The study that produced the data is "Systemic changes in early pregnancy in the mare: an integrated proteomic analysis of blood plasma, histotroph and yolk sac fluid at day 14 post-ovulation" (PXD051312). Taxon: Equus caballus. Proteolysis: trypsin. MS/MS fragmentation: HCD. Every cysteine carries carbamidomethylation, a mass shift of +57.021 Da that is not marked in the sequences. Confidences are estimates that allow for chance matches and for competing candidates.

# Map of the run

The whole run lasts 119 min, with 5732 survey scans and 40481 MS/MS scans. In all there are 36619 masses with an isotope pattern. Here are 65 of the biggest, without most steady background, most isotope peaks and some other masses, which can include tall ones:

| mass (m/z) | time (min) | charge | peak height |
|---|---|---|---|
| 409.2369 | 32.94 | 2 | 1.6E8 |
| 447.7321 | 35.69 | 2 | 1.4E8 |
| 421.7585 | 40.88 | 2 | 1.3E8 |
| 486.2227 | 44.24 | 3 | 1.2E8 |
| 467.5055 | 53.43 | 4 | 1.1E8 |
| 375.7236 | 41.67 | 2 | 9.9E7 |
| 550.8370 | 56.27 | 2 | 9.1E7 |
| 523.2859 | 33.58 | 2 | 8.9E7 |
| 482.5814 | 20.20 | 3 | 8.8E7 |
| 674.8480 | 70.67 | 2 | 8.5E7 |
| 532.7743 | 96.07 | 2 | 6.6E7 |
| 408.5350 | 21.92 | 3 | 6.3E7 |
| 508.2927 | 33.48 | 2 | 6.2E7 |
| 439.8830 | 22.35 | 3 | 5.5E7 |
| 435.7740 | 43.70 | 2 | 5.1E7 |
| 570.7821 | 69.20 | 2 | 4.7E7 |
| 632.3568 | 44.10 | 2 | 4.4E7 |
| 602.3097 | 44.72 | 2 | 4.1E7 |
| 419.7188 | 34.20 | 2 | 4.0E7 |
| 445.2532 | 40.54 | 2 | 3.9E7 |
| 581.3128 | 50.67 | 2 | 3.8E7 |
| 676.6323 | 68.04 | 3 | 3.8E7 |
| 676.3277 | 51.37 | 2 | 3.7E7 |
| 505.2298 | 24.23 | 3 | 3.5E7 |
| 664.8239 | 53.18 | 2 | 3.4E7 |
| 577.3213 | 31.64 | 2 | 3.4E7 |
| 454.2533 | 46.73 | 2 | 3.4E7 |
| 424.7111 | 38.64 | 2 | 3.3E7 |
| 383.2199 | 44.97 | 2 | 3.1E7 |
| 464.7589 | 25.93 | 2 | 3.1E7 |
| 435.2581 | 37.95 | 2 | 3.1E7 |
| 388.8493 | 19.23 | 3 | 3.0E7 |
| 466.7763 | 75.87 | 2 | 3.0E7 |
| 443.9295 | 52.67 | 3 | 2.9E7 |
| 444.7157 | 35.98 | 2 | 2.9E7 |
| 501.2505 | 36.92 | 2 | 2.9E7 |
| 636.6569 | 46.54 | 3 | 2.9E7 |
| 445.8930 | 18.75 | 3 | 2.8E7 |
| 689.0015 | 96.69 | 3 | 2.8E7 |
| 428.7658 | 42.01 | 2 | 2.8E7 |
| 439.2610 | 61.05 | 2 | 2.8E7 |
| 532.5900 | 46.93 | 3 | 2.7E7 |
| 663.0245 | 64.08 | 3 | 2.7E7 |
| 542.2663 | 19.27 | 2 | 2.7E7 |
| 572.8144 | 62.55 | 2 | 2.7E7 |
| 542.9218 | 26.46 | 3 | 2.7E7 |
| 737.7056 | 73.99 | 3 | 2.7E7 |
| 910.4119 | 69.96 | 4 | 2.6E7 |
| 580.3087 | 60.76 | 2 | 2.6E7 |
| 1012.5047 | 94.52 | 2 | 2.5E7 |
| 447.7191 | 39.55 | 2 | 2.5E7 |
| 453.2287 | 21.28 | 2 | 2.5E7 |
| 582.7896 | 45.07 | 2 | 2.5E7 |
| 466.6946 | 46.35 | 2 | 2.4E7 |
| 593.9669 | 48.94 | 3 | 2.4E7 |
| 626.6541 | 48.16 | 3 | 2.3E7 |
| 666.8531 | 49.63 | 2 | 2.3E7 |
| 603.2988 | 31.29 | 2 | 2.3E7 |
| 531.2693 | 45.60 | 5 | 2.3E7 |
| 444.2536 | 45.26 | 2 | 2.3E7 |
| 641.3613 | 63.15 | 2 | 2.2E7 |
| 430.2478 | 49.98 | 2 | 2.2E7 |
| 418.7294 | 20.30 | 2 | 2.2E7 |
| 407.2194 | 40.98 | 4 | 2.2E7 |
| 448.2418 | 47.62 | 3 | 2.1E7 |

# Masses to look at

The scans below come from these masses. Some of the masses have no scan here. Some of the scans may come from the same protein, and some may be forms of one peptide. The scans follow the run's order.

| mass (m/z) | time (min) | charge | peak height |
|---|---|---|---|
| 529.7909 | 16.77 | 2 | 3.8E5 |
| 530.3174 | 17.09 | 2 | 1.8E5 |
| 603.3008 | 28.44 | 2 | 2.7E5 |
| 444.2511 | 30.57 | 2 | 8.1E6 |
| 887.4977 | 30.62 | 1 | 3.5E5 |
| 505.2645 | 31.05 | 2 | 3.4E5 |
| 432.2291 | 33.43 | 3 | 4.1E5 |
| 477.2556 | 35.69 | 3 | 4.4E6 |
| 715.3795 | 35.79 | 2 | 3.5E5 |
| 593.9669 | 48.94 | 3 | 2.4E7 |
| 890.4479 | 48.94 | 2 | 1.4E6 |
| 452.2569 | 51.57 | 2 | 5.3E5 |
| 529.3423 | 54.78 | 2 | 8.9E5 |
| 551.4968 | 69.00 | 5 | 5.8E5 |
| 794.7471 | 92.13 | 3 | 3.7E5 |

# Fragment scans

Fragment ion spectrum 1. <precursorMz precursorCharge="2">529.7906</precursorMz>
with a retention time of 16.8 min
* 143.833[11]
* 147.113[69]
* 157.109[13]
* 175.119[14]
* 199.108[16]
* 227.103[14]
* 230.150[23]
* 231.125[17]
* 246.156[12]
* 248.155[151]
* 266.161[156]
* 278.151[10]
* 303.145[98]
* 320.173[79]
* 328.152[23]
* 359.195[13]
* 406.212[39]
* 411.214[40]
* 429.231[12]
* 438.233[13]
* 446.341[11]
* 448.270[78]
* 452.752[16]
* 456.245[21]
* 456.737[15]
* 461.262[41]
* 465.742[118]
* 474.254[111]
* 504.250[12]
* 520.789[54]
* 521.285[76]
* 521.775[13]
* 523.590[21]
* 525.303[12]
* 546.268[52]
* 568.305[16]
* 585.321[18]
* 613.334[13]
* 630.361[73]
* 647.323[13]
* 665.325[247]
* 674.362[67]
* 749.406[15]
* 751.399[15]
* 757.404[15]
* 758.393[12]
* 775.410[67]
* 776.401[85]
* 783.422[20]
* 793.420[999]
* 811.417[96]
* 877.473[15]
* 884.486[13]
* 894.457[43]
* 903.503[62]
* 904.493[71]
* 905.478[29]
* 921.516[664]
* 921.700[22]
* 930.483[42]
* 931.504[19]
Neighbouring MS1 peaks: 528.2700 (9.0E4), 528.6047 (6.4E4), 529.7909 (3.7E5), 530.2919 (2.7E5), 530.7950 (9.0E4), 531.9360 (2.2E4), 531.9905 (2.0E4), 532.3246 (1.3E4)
Ions assigned:
y1	147.113
internal-PE-CO	199.108
internal-PE	227.103
y2-H2O	230.150
b2-H2O	248.155
b2	266.161
internal-YR	320.173
internal-PET	328.152
y3-H2O	359.195
b6 2+	406.212
b3-H2O	411.214
b3	429.231
y7-NH3 2+	452.752
y4-H2O	456.245
b7 2+	456.737
y7 2+	461.262
y4	474.254
precursor-H2O 2+	520.789
precursor-NH3 2+	521.285
internal-YRPE	546.268
b4-NH3	568.305
b4	585.321
y5-NH3	613.334
y5	630.361
y6-H2O	775.410
y6-NH3	776.401
a6	783.422
y6	793.420
b6	811.417
b7-H2O	894.457
y7-H2O	903.503
y7-NH3	904.493
y7	921.516
Matches:
#1 HKYRPETK (confidence 99%)
Source protein: 60S ribosomal protein L7a (RPL7A, F6UCB3)

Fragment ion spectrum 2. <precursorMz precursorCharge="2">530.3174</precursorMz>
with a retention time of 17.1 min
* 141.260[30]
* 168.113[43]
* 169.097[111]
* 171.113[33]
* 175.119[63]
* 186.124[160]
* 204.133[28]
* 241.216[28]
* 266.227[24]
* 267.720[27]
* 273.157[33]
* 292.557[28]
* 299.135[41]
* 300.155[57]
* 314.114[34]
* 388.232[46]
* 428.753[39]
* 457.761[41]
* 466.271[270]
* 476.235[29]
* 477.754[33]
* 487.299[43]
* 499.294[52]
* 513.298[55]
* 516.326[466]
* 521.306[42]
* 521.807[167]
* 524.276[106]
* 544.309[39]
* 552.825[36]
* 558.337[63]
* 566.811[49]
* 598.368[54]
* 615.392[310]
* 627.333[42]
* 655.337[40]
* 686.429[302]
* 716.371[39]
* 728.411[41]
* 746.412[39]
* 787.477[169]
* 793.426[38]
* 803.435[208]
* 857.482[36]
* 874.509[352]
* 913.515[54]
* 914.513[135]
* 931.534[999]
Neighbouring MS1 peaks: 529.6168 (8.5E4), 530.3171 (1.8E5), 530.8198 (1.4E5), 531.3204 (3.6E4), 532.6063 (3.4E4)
Ions assigned:
b2-H2O	168.113
b2-NH3	169.097
internal-AV	171.113
b2	186.124
y2	204.133
b3	273.157
b9 2+	428.753
y10-NH3 2+	457.761
y10 2+	466.271
y5-NH3	499.294
y5	516.326
precursor-H2O 2+	521.306
precursor-NH3 2+	521.807
b6	544.309
y6-NH3	598.368
y6	615.392
y7	686.429
y8	787.477
y9-NH3	857.482
y9	874.509
b10	913.515
y10-NH3	914.513
y10	931.534
Matches:
#1 KGSTAVGVRGK (confidence 99%)
Source protein: Proteasome 20S subunit alpha 7 (PSMA7, A0A9L0RD41)

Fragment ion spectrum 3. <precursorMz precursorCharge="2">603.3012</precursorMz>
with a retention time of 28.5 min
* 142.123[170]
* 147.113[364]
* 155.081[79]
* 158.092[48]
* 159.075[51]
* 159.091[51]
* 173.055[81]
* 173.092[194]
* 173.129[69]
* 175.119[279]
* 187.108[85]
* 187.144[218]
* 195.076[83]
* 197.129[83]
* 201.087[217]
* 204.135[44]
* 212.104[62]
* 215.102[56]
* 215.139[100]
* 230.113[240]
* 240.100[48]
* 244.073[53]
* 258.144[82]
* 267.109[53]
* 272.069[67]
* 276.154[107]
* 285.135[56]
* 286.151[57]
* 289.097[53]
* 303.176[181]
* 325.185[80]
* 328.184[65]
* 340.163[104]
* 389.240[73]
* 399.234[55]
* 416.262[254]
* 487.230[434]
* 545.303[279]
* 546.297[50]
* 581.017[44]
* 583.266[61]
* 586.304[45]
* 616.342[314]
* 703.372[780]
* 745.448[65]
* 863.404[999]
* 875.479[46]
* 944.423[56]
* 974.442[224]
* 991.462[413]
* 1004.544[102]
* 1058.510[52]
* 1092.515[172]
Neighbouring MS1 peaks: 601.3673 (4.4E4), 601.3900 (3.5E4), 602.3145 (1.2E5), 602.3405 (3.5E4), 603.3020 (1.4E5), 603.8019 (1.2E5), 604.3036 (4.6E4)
Ions assigned:
y1-NH3	158.092
internal-SA	159.075
internal-AE-CO	173.092
y1	175.119
a2	187.144
b2-H2O	197.129
internal-AE	201.087
internal-TQ-H2O	212.104
b2	215.139
internal-TQ	230.113
y2-NH3	286.151
internal-QC	289.097
y2	303.176
b3-H2O	325.185
y3-NH3	399.234
y3	416.262
y8-H2O 2+	487.230
y4	545.303
y5	616.342
y6	703.372
y7	863.404
y8-NH3	974.442
y8	991.462
y9	1092.515
Matches:
#1 ITQCSAEIQR (confidence 99%)
Source protein: Syntaxin-7 (STX7, F7BYV5)

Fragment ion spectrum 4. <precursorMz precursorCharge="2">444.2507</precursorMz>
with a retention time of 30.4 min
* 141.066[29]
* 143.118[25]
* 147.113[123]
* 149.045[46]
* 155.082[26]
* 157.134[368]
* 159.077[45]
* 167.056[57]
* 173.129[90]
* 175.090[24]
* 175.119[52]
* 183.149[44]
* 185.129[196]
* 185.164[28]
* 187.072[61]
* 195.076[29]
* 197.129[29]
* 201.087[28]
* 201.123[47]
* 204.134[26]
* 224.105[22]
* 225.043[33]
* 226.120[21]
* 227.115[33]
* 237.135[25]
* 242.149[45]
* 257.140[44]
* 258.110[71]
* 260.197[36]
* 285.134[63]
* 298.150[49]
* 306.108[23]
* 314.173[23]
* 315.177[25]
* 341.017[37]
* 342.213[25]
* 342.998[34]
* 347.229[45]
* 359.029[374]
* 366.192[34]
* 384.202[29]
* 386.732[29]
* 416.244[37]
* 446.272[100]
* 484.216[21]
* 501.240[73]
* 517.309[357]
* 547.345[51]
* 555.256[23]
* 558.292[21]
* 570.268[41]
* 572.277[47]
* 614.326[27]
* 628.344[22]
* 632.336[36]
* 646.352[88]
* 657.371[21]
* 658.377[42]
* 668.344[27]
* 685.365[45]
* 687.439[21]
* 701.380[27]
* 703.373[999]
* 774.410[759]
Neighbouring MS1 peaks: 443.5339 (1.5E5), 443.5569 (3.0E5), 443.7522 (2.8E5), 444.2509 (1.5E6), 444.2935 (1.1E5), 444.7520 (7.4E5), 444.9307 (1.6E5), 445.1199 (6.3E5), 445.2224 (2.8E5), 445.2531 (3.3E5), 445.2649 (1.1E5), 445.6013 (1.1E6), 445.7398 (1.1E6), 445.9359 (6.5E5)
Ions assigned:
internal-AS-H2O	141.066
a2	157.134
internal-AS	159.077
b2	185.129
internal-GE	187.072
internal-EA	201.087
b3	242.149
internal-AGE	258.110
internal-ASR	315.177
y3-NH3	342.213
y4	446.272
y5	517.309
y6-H2O	628.344
y6	646.352
a7	657.371
b7	685.365
y7	703.373
y8	774.410
Matches:
#1 IAGEASRLA (confidence 99%)
Source protein: Histone H2B (H2BC1, F6WFI8)

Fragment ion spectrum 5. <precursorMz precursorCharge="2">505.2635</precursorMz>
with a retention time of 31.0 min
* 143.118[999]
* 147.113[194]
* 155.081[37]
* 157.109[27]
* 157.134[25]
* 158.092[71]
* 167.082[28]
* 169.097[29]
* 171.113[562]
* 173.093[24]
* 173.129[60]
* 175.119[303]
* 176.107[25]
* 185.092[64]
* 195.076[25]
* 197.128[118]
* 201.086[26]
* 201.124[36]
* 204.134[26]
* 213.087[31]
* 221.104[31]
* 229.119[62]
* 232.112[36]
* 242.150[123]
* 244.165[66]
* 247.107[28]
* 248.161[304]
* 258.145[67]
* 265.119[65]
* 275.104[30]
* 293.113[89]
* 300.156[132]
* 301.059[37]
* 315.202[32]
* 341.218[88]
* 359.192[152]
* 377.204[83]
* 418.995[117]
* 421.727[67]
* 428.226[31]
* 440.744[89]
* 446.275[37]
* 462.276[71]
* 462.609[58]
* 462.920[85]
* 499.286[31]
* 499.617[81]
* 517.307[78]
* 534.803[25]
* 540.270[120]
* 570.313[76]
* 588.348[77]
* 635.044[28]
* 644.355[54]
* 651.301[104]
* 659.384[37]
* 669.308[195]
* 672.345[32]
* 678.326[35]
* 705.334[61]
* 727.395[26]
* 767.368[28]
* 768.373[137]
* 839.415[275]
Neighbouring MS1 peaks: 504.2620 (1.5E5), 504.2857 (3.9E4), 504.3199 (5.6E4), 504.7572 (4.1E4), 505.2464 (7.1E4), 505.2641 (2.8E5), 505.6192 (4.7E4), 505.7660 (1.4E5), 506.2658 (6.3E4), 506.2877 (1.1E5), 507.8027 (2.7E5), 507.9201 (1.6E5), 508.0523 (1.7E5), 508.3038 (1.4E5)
Ions assigned:
a2	143.118
y1	147.113
b2	171.113
internal-VE-CO	201.124
internal-VE	229.119
b3	242.150
y2	248.161
internal-EY-CO	265.119
internal-EY-H2O	275.104
internal-EY	293.113
internal-AVE	300.156
b4	341.218
y3-H2O	359.192
y3	377.204
y4	540.270
y5-H2O	651.301
y5	669.308
y6	768.373
y7	839.415
Matches:
#1 AVAVEYETK (confidence 99%)
Source protein: NADPH--cytochrome P450 reductase (POR, A0A9L0S2P0)

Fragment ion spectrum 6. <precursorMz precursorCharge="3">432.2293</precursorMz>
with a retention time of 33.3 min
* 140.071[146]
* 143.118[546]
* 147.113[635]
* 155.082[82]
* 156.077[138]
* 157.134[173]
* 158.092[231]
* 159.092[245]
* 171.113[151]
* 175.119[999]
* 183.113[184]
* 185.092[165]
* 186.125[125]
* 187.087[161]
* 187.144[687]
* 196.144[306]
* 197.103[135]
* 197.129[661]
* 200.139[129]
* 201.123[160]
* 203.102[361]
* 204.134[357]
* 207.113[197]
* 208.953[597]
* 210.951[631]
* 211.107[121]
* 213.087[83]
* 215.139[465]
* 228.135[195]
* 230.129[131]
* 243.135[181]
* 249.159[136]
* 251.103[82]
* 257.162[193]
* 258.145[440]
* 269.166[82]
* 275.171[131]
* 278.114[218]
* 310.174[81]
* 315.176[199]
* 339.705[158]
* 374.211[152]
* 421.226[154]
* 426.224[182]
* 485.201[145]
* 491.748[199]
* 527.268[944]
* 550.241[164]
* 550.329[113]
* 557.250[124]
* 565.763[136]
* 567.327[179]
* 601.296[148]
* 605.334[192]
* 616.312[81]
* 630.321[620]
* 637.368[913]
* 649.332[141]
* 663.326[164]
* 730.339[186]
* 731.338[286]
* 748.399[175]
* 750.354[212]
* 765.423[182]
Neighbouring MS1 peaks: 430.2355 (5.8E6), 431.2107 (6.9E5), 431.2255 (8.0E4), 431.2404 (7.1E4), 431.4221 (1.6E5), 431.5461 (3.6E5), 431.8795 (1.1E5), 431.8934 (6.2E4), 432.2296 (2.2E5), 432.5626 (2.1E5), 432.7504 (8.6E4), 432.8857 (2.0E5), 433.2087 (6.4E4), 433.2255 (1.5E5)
Ions assigned:
y1-NH3	158.092
y1	175.119
precursor-H2O 3+	426.224
y7 2+	491.748
y8 2+	527.268
y4	550.241
y5	663.326
Matches:
#1 QIAYRLSCQR (confidence 30%)
#2 GRTLSDYNIQK (confidence 25%)
The evidence is split between these peptides.

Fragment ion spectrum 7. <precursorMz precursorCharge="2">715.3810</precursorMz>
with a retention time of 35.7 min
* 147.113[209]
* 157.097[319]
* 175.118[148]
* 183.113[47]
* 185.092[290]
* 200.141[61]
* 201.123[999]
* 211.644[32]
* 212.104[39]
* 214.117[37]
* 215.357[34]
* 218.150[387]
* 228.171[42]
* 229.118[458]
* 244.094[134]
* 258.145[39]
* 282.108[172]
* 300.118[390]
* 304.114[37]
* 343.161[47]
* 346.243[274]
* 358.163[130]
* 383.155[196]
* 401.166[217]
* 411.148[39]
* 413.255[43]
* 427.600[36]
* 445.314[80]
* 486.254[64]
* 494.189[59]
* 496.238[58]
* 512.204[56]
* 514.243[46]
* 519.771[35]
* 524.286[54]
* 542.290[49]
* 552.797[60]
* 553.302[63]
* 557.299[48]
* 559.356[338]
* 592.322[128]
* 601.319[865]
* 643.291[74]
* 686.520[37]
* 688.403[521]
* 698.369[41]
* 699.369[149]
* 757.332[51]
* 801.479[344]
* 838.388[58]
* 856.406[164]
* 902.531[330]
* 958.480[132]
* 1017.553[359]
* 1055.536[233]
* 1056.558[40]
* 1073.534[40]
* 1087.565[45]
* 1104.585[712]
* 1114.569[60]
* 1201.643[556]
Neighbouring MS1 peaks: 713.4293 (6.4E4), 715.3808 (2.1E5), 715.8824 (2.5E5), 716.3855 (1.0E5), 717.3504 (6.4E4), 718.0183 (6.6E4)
Ions assigned:
y1	147.113
internal-PS-CO	157.097
internal-PS	185.092
y2-H2O	200.141
a2	201.123
internal-NV	214.117
y2	218.150
internal-VK	228.171
b2	229.118
internal-EN	244.094
internal-PSD-H2O	282.108
internal-PSD	300.118
internal-SDT	304.114
internal-ENV	343.161
y3	346.243
internal-PSDT	401.166
y4	445.314
y10 2+	552.797
y10 2+ isotope	553.302
y5	559.356
y11-H2O 2+	592.322
y11 2+	601.319
internal-PSDTIE	643.291
y6	688.403
y7	801.479
y8	902.531
y9	1017.553
y10-NH3	1087.565
y10	1104.585
y11	1201.643
Matches:
#1 VEPSDTIENVKAK (confidence 99%)
Source protein: Polyubiquitin-B (UBB, Q8MKD1)

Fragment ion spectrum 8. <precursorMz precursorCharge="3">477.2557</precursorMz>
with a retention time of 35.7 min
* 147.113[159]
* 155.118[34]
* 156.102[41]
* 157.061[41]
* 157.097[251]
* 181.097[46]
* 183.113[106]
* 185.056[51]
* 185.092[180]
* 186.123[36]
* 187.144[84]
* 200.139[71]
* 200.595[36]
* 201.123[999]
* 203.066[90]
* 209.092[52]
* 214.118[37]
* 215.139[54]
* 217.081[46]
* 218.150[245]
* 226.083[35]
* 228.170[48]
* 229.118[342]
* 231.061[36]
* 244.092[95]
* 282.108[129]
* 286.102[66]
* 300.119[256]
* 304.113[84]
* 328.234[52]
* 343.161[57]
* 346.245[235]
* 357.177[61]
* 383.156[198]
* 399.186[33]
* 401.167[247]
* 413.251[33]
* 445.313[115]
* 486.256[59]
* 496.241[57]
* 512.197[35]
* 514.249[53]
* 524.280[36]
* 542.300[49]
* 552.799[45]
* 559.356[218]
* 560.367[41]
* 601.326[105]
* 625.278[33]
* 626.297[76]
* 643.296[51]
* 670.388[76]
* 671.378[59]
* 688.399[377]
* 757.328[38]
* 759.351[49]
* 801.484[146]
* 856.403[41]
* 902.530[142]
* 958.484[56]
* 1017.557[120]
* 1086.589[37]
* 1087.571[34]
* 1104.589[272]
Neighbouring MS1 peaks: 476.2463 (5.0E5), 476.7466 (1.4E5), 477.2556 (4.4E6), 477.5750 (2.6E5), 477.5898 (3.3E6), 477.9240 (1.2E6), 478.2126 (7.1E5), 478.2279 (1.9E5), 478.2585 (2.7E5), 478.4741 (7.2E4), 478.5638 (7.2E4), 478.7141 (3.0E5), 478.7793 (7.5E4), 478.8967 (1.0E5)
The same neutral mass as scan 7, at another charge and at about the same time. Recurring here: that scan's y5, y6, y7, y8, y9, y10, y10 2+ and y11 2+.
Ions assigned:
y1	147.113
internal-PS-CO	157.097
internal-SD-H2O	185.056
internal-PS	185.092
internal-NV-CO	186.123
internal-TI-CO	187.144
y2-H2O	200.139
a2	201.123
internal-SD	203.066
internal-NV	214.118
internal-TI	215.139
internal-DT	217.081
y2	218.150
internal-EN-H2O	226.083
internal-VK	228.170
b2	229.118
internal-EN	244.092
internal-PSD-H2O	282.108
internal-SDT-H2O	286.102
internal-PSD	300.119
internal-SDT	304.113
y3-H2O	328.234
internal-ENV	343.161
y3	346.245
internal-IEN	357.177
internal-PSDT	401.167
internal-NVKA	413.251
y4	445.313
internal-PSDTI	514.249
y10 2+	552.799
y5	559.356
y11 2+	601.326
internal-PSDTIE	643.296
y6-H2O	670.388
y6-NH3	671.378
y6	688.399
y7	801.484
y8	902.530
y9	1017.557
y10-H2O	1086.589
y10-NH3	1087.571
y10	1104.589
Matches:
#1 VEPSDTIENVKAK (confidence 99%)
Source protein: Polyubiquitin-B (UBB, Q8MKD1)

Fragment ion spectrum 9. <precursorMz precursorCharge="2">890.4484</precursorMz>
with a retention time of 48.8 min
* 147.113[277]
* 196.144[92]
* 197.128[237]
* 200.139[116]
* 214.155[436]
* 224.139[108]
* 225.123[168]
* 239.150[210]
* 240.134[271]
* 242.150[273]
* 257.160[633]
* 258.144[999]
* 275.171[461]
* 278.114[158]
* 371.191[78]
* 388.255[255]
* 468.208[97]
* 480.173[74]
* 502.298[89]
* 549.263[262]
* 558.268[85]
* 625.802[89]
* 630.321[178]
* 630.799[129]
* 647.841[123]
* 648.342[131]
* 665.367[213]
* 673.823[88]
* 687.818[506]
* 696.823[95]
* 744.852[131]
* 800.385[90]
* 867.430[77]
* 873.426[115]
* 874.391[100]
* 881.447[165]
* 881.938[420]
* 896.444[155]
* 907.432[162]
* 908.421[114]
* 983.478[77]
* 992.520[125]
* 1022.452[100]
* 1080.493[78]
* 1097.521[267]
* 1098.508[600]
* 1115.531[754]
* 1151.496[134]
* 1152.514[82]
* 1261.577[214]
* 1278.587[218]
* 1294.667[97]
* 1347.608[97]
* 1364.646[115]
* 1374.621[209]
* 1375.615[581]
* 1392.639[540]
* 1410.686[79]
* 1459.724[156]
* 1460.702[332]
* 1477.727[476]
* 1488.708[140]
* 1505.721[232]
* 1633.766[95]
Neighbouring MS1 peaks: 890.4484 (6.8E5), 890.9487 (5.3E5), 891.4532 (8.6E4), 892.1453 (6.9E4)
Ions assigned:
y1	147.113
a2	214.155
b2-H2O	224.139
b2-NH3	225.123
b2	242.150
y2-H2O	257.160
y2-NH3	258.144
y2	275.171
internal-YN	278.114
b3	371.191
y3	388.255
b4-H2O	468.208
internal-SDYN	480.173
y4	502.298
b10-H2O 2+	549.263
b10 2+	558.268
b11-H2O 2+	630.799
y11 2+	647.841
y11 2+ isotope	648.342
y5	665.367
b12-H2O 2+	687.818
b12 2+	696.823
b13-NH3 2+	744.852
b7	800.385
precursor-H2O 2+	881.447
precursor-NH3 2+	881.938
b8-NH3	896.444
b9-NH3	983.478
b10-H2O	1097.521
b10-NH3	1098.508
b10	1115.531
b11-NH3	1261.577
b11	1278.587
y11	1294.667
a12	1364.646
b12-H2O	1374.621
b12-NH3	1375.615
b12	1392.639
a13	1477.727
b13-NH3	1488.708
b13	1505.721
b14	1633.766
Matches:
#1 QLEDGRTLSDYNIQK (confidence 99%)
Source protein: Polyubiquitin-B (UBB, Q8MKD1)

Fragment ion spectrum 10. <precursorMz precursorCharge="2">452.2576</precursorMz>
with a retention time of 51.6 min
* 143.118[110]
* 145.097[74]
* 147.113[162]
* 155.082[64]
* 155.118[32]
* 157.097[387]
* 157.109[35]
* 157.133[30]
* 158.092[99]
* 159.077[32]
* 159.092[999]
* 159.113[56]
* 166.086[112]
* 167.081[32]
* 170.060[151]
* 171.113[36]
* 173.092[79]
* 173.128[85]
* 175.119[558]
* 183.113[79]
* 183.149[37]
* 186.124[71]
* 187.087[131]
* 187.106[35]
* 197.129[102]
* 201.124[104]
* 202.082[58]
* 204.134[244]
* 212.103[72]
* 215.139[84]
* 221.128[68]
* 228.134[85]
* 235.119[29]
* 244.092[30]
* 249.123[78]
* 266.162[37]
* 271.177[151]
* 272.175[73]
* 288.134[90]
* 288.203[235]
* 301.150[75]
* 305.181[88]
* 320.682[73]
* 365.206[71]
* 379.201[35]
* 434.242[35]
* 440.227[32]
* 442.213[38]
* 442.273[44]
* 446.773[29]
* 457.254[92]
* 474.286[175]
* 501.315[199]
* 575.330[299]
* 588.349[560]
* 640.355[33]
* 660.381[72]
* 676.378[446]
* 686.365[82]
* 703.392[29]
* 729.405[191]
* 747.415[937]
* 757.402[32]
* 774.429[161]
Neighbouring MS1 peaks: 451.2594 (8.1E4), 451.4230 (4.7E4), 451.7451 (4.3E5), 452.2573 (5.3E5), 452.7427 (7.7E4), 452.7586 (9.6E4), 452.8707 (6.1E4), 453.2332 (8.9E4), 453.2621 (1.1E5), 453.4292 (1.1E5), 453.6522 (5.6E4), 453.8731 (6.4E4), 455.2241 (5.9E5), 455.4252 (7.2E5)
Ions assigned:
internal-VA-CO	143.118
internal-AT-CO	145.097
internal-AT-H2O	155.082
b2	157.097
y1-H2O	157.109
y1-NH3	158.092
imm(W)	159.092
internal-VA	171.113
internal-AT	173.092
y1	175.119
b3	228.134
y2-NH3	271.177
internal-TW	288.134
y2	288.203
y6-H2O 2+	365.206
y3-NH3	457.254
y3	474.286
y4	575.330
y5	676.378
y6	747.415
Matches:
#1 GVATTWLR (confidence 99%)
Source protein: NADPH--cytochrome P450 reductase (POR, A0A9L0S2P0)

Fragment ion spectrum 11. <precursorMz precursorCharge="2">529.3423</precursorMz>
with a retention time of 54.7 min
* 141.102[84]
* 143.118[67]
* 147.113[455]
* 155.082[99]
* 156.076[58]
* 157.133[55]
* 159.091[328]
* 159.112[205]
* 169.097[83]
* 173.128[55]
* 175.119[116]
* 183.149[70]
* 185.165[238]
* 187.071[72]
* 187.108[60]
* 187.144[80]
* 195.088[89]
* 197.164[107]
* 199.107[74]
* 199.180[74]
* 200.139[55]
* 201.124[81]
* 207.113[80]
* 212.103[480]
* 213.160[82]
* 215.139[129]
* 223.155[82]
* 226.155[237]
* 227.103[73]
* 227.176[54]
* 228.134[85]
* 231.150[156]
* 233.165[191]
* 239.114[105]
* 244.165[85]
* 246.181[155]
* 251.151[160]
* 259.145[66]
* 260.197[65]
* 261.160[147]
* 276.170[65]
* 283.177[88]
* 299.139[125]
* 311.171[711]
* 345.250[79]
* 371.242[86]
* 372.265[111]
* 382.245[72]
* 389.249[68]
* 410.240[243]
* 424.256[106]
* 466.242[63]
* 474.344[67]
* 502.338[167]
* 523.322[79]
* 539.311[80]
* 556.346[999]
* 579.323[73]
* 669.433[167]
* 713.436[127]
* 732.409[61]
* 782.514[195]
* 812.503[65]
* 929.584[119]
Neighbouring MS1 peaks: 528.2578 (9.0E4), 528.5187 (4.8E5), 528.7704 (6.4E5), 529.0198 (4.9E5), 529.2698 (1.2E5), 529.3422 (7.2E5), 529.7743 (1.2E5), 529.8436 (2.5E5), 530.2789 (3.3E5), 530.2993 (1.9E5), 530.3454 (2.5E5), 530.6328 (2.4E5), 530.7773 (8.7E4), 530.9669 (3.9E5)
Ions assigned:
y1	147.113
y2-H2O	226.155
y2	244.165
b2-NH3	259.145
b2	276.170
b3-H2O	371.242
b3	389.249
internal-QALP	410.240
a4	474.344
b4	502.338
y5-NH3	539.311
y5	556.346
y6	669.433
y7	782.514
Matches:
#1 FKLLQALPK (confidence 95%)
Source protein: T-cell surface glycoprotein CD4 (CD4, F6Y6X8)

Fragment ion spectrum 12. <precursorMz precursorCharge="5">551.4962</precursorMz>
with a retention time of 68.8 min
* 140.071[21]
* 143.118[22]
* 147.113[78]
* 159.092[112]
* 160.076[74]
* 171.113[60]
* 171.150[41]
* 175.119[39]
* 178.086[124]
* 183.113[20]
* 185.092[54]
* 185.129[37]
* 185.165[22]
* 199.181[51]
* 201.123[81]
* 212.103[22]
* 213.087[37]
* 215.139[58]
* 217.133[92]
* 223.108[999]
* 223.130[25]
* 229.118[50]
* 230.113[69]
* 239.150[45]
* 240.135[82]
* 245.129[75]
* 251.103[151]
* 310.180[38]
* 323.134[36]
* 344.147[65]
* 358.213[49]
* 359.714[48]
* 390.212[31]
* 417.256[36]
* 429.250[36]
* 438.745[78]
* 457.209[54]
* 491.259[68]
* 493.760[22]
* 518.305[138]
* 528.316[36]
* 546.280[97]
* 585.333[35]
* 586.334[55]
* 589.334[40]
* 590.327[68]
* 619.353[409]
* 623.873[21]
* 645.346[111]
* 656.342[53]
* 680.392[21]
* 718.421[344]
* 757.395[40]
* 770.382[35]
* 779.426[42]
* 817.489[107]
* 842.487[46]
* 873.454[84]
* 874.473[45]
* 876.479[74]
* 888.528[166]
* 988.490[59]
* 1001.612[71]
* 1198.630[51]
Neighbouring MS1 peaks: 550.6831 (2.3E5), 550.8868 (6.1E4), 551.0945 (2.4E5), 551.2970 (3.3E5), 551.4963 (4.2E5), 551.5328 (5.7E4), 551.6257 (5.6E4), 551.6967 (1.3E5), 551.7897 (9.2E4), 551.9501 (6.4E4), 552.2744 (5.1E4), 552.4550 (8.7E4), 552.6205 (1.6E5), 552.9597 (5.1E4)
Ions assigned:
internal-AV-CO	143.118
y1	147.113
internal-AV	171.113
internal-VT-H2O	183.113
internal-LA	185.129
internal-VT	201.123
internal-NP	212.103
internal-PF-CO	217.133
a2	223.108
internal-TQ	230.113
internal-PF	245.129
b2	251.103
y5 2+	310.180
internal-PFL	358.213
y6 2+	359.714
y3	417.256
internal-PFLA	429.250
internal-PPFD	457.209
y4	518.305
internal-PFLAV	528.316
y5	619.353
internal-PPFDAK	656.342
y12 2+	680.392
y6	718.421
y7	817.489
y8	888.528
y9	1001.612
Matches:
#1 SYETQKPPFDAKNPFLAVVTTNRK picked at isotope +2 (confidence 90%)
Source protein: NADPH--cytochrome P450 reductase (POR, A0A9L0S2P0)

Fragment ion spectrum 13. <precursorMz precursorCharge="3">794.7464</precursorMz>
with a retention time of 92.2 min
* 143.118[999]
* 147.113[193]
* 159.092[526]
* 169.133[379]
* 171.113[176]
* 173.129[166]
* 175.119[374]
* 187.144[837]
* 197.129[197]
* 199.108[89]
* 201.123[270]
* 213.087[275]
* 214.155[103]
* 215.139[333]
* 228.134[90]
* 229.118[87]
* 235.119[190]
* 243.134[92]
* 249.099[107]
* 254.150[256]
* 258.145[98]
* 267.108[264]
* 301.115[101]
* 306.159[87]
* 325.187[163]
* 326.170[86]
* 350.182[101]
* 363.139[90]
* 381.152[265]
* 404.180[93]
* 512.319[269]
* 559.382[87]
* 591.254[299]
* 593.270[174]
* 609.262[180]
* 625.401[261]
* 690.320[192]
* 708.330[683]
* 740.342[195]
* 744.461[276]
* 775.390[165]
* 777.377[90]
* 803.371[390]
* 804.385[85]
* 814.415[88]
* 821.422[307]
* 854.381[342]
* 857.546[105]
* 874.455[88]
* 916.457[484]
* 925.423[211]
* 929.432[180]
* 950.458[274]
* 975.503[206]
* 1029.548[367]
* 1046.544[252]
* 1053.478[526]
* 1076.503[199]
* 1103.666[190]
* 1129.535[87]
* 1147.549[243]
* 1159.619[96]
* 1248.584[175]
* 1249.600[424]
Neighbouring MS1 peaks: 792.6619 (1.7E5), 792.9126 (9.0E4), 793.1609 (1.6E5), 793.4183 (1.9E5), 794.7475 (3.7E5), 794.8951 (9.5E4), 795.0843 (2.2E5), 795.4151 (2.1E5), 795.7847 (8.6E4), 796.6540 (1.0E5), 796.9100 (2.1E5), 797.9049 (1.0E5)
Ions assigned: nothing assigned
Matches: unassigned

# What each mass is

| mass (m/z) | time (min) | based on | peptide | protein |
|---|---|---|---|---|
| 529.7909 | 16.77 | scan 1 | HKYRPETK | RPL7A |
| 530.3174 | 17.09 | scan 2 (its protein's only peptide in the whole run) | KGSTAVGVRGK | PSMA7 (rests on one peptide) |
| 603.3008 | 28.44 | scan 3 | ITQCSAEIQR | STX7 |
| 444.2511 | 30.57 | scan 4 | IAGEASRLA | H2BC1 |
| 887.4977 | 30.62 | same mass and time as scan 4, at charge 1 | IAGEASRLA | H2BC1 |
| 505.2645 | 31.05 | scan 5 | AVAVEYETK | POR |
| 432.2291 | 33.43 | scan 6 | QIAYRLSCQR (only a guess) | - |
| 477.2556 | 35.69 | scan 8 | VEPSDTIENVKAK | UBB |
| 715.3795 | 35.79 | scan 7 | VEPSDTIENVKAK | UBB |
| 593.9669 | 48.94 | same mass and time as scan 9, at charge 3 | QLEDGRTLSDYNIQK | UBB |
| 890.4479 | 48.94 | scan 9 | QLEDGRTLSDYNIQK | UBB |
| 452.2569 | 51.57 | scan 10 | GVATTWLR | POR |
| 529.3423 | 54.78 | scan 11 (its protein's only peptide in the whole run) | FKLLQALPK | CD4 (rests on one peptide) |
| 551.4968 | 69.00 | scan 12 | SYETQKPPFDAKNPFLAVVTTNRK picked at isotope +2 | POR |
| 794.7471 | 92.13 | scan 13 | unknown | - |

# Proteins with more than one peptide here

- Scans 5, 10 and 12: 3 peptides of NADPH--cytochrome P450 reductase (POR, A0A9L0S2P0). These scans cover residues 327-350, 532-540 and 547-554 of its 737 residues.
- Scans 7, 8 and 9: 2 peptides of Polyubiquitin-B (UBB, Q8MKD1). These scans cover residues 17-29 and 49-63 of its 305 residues.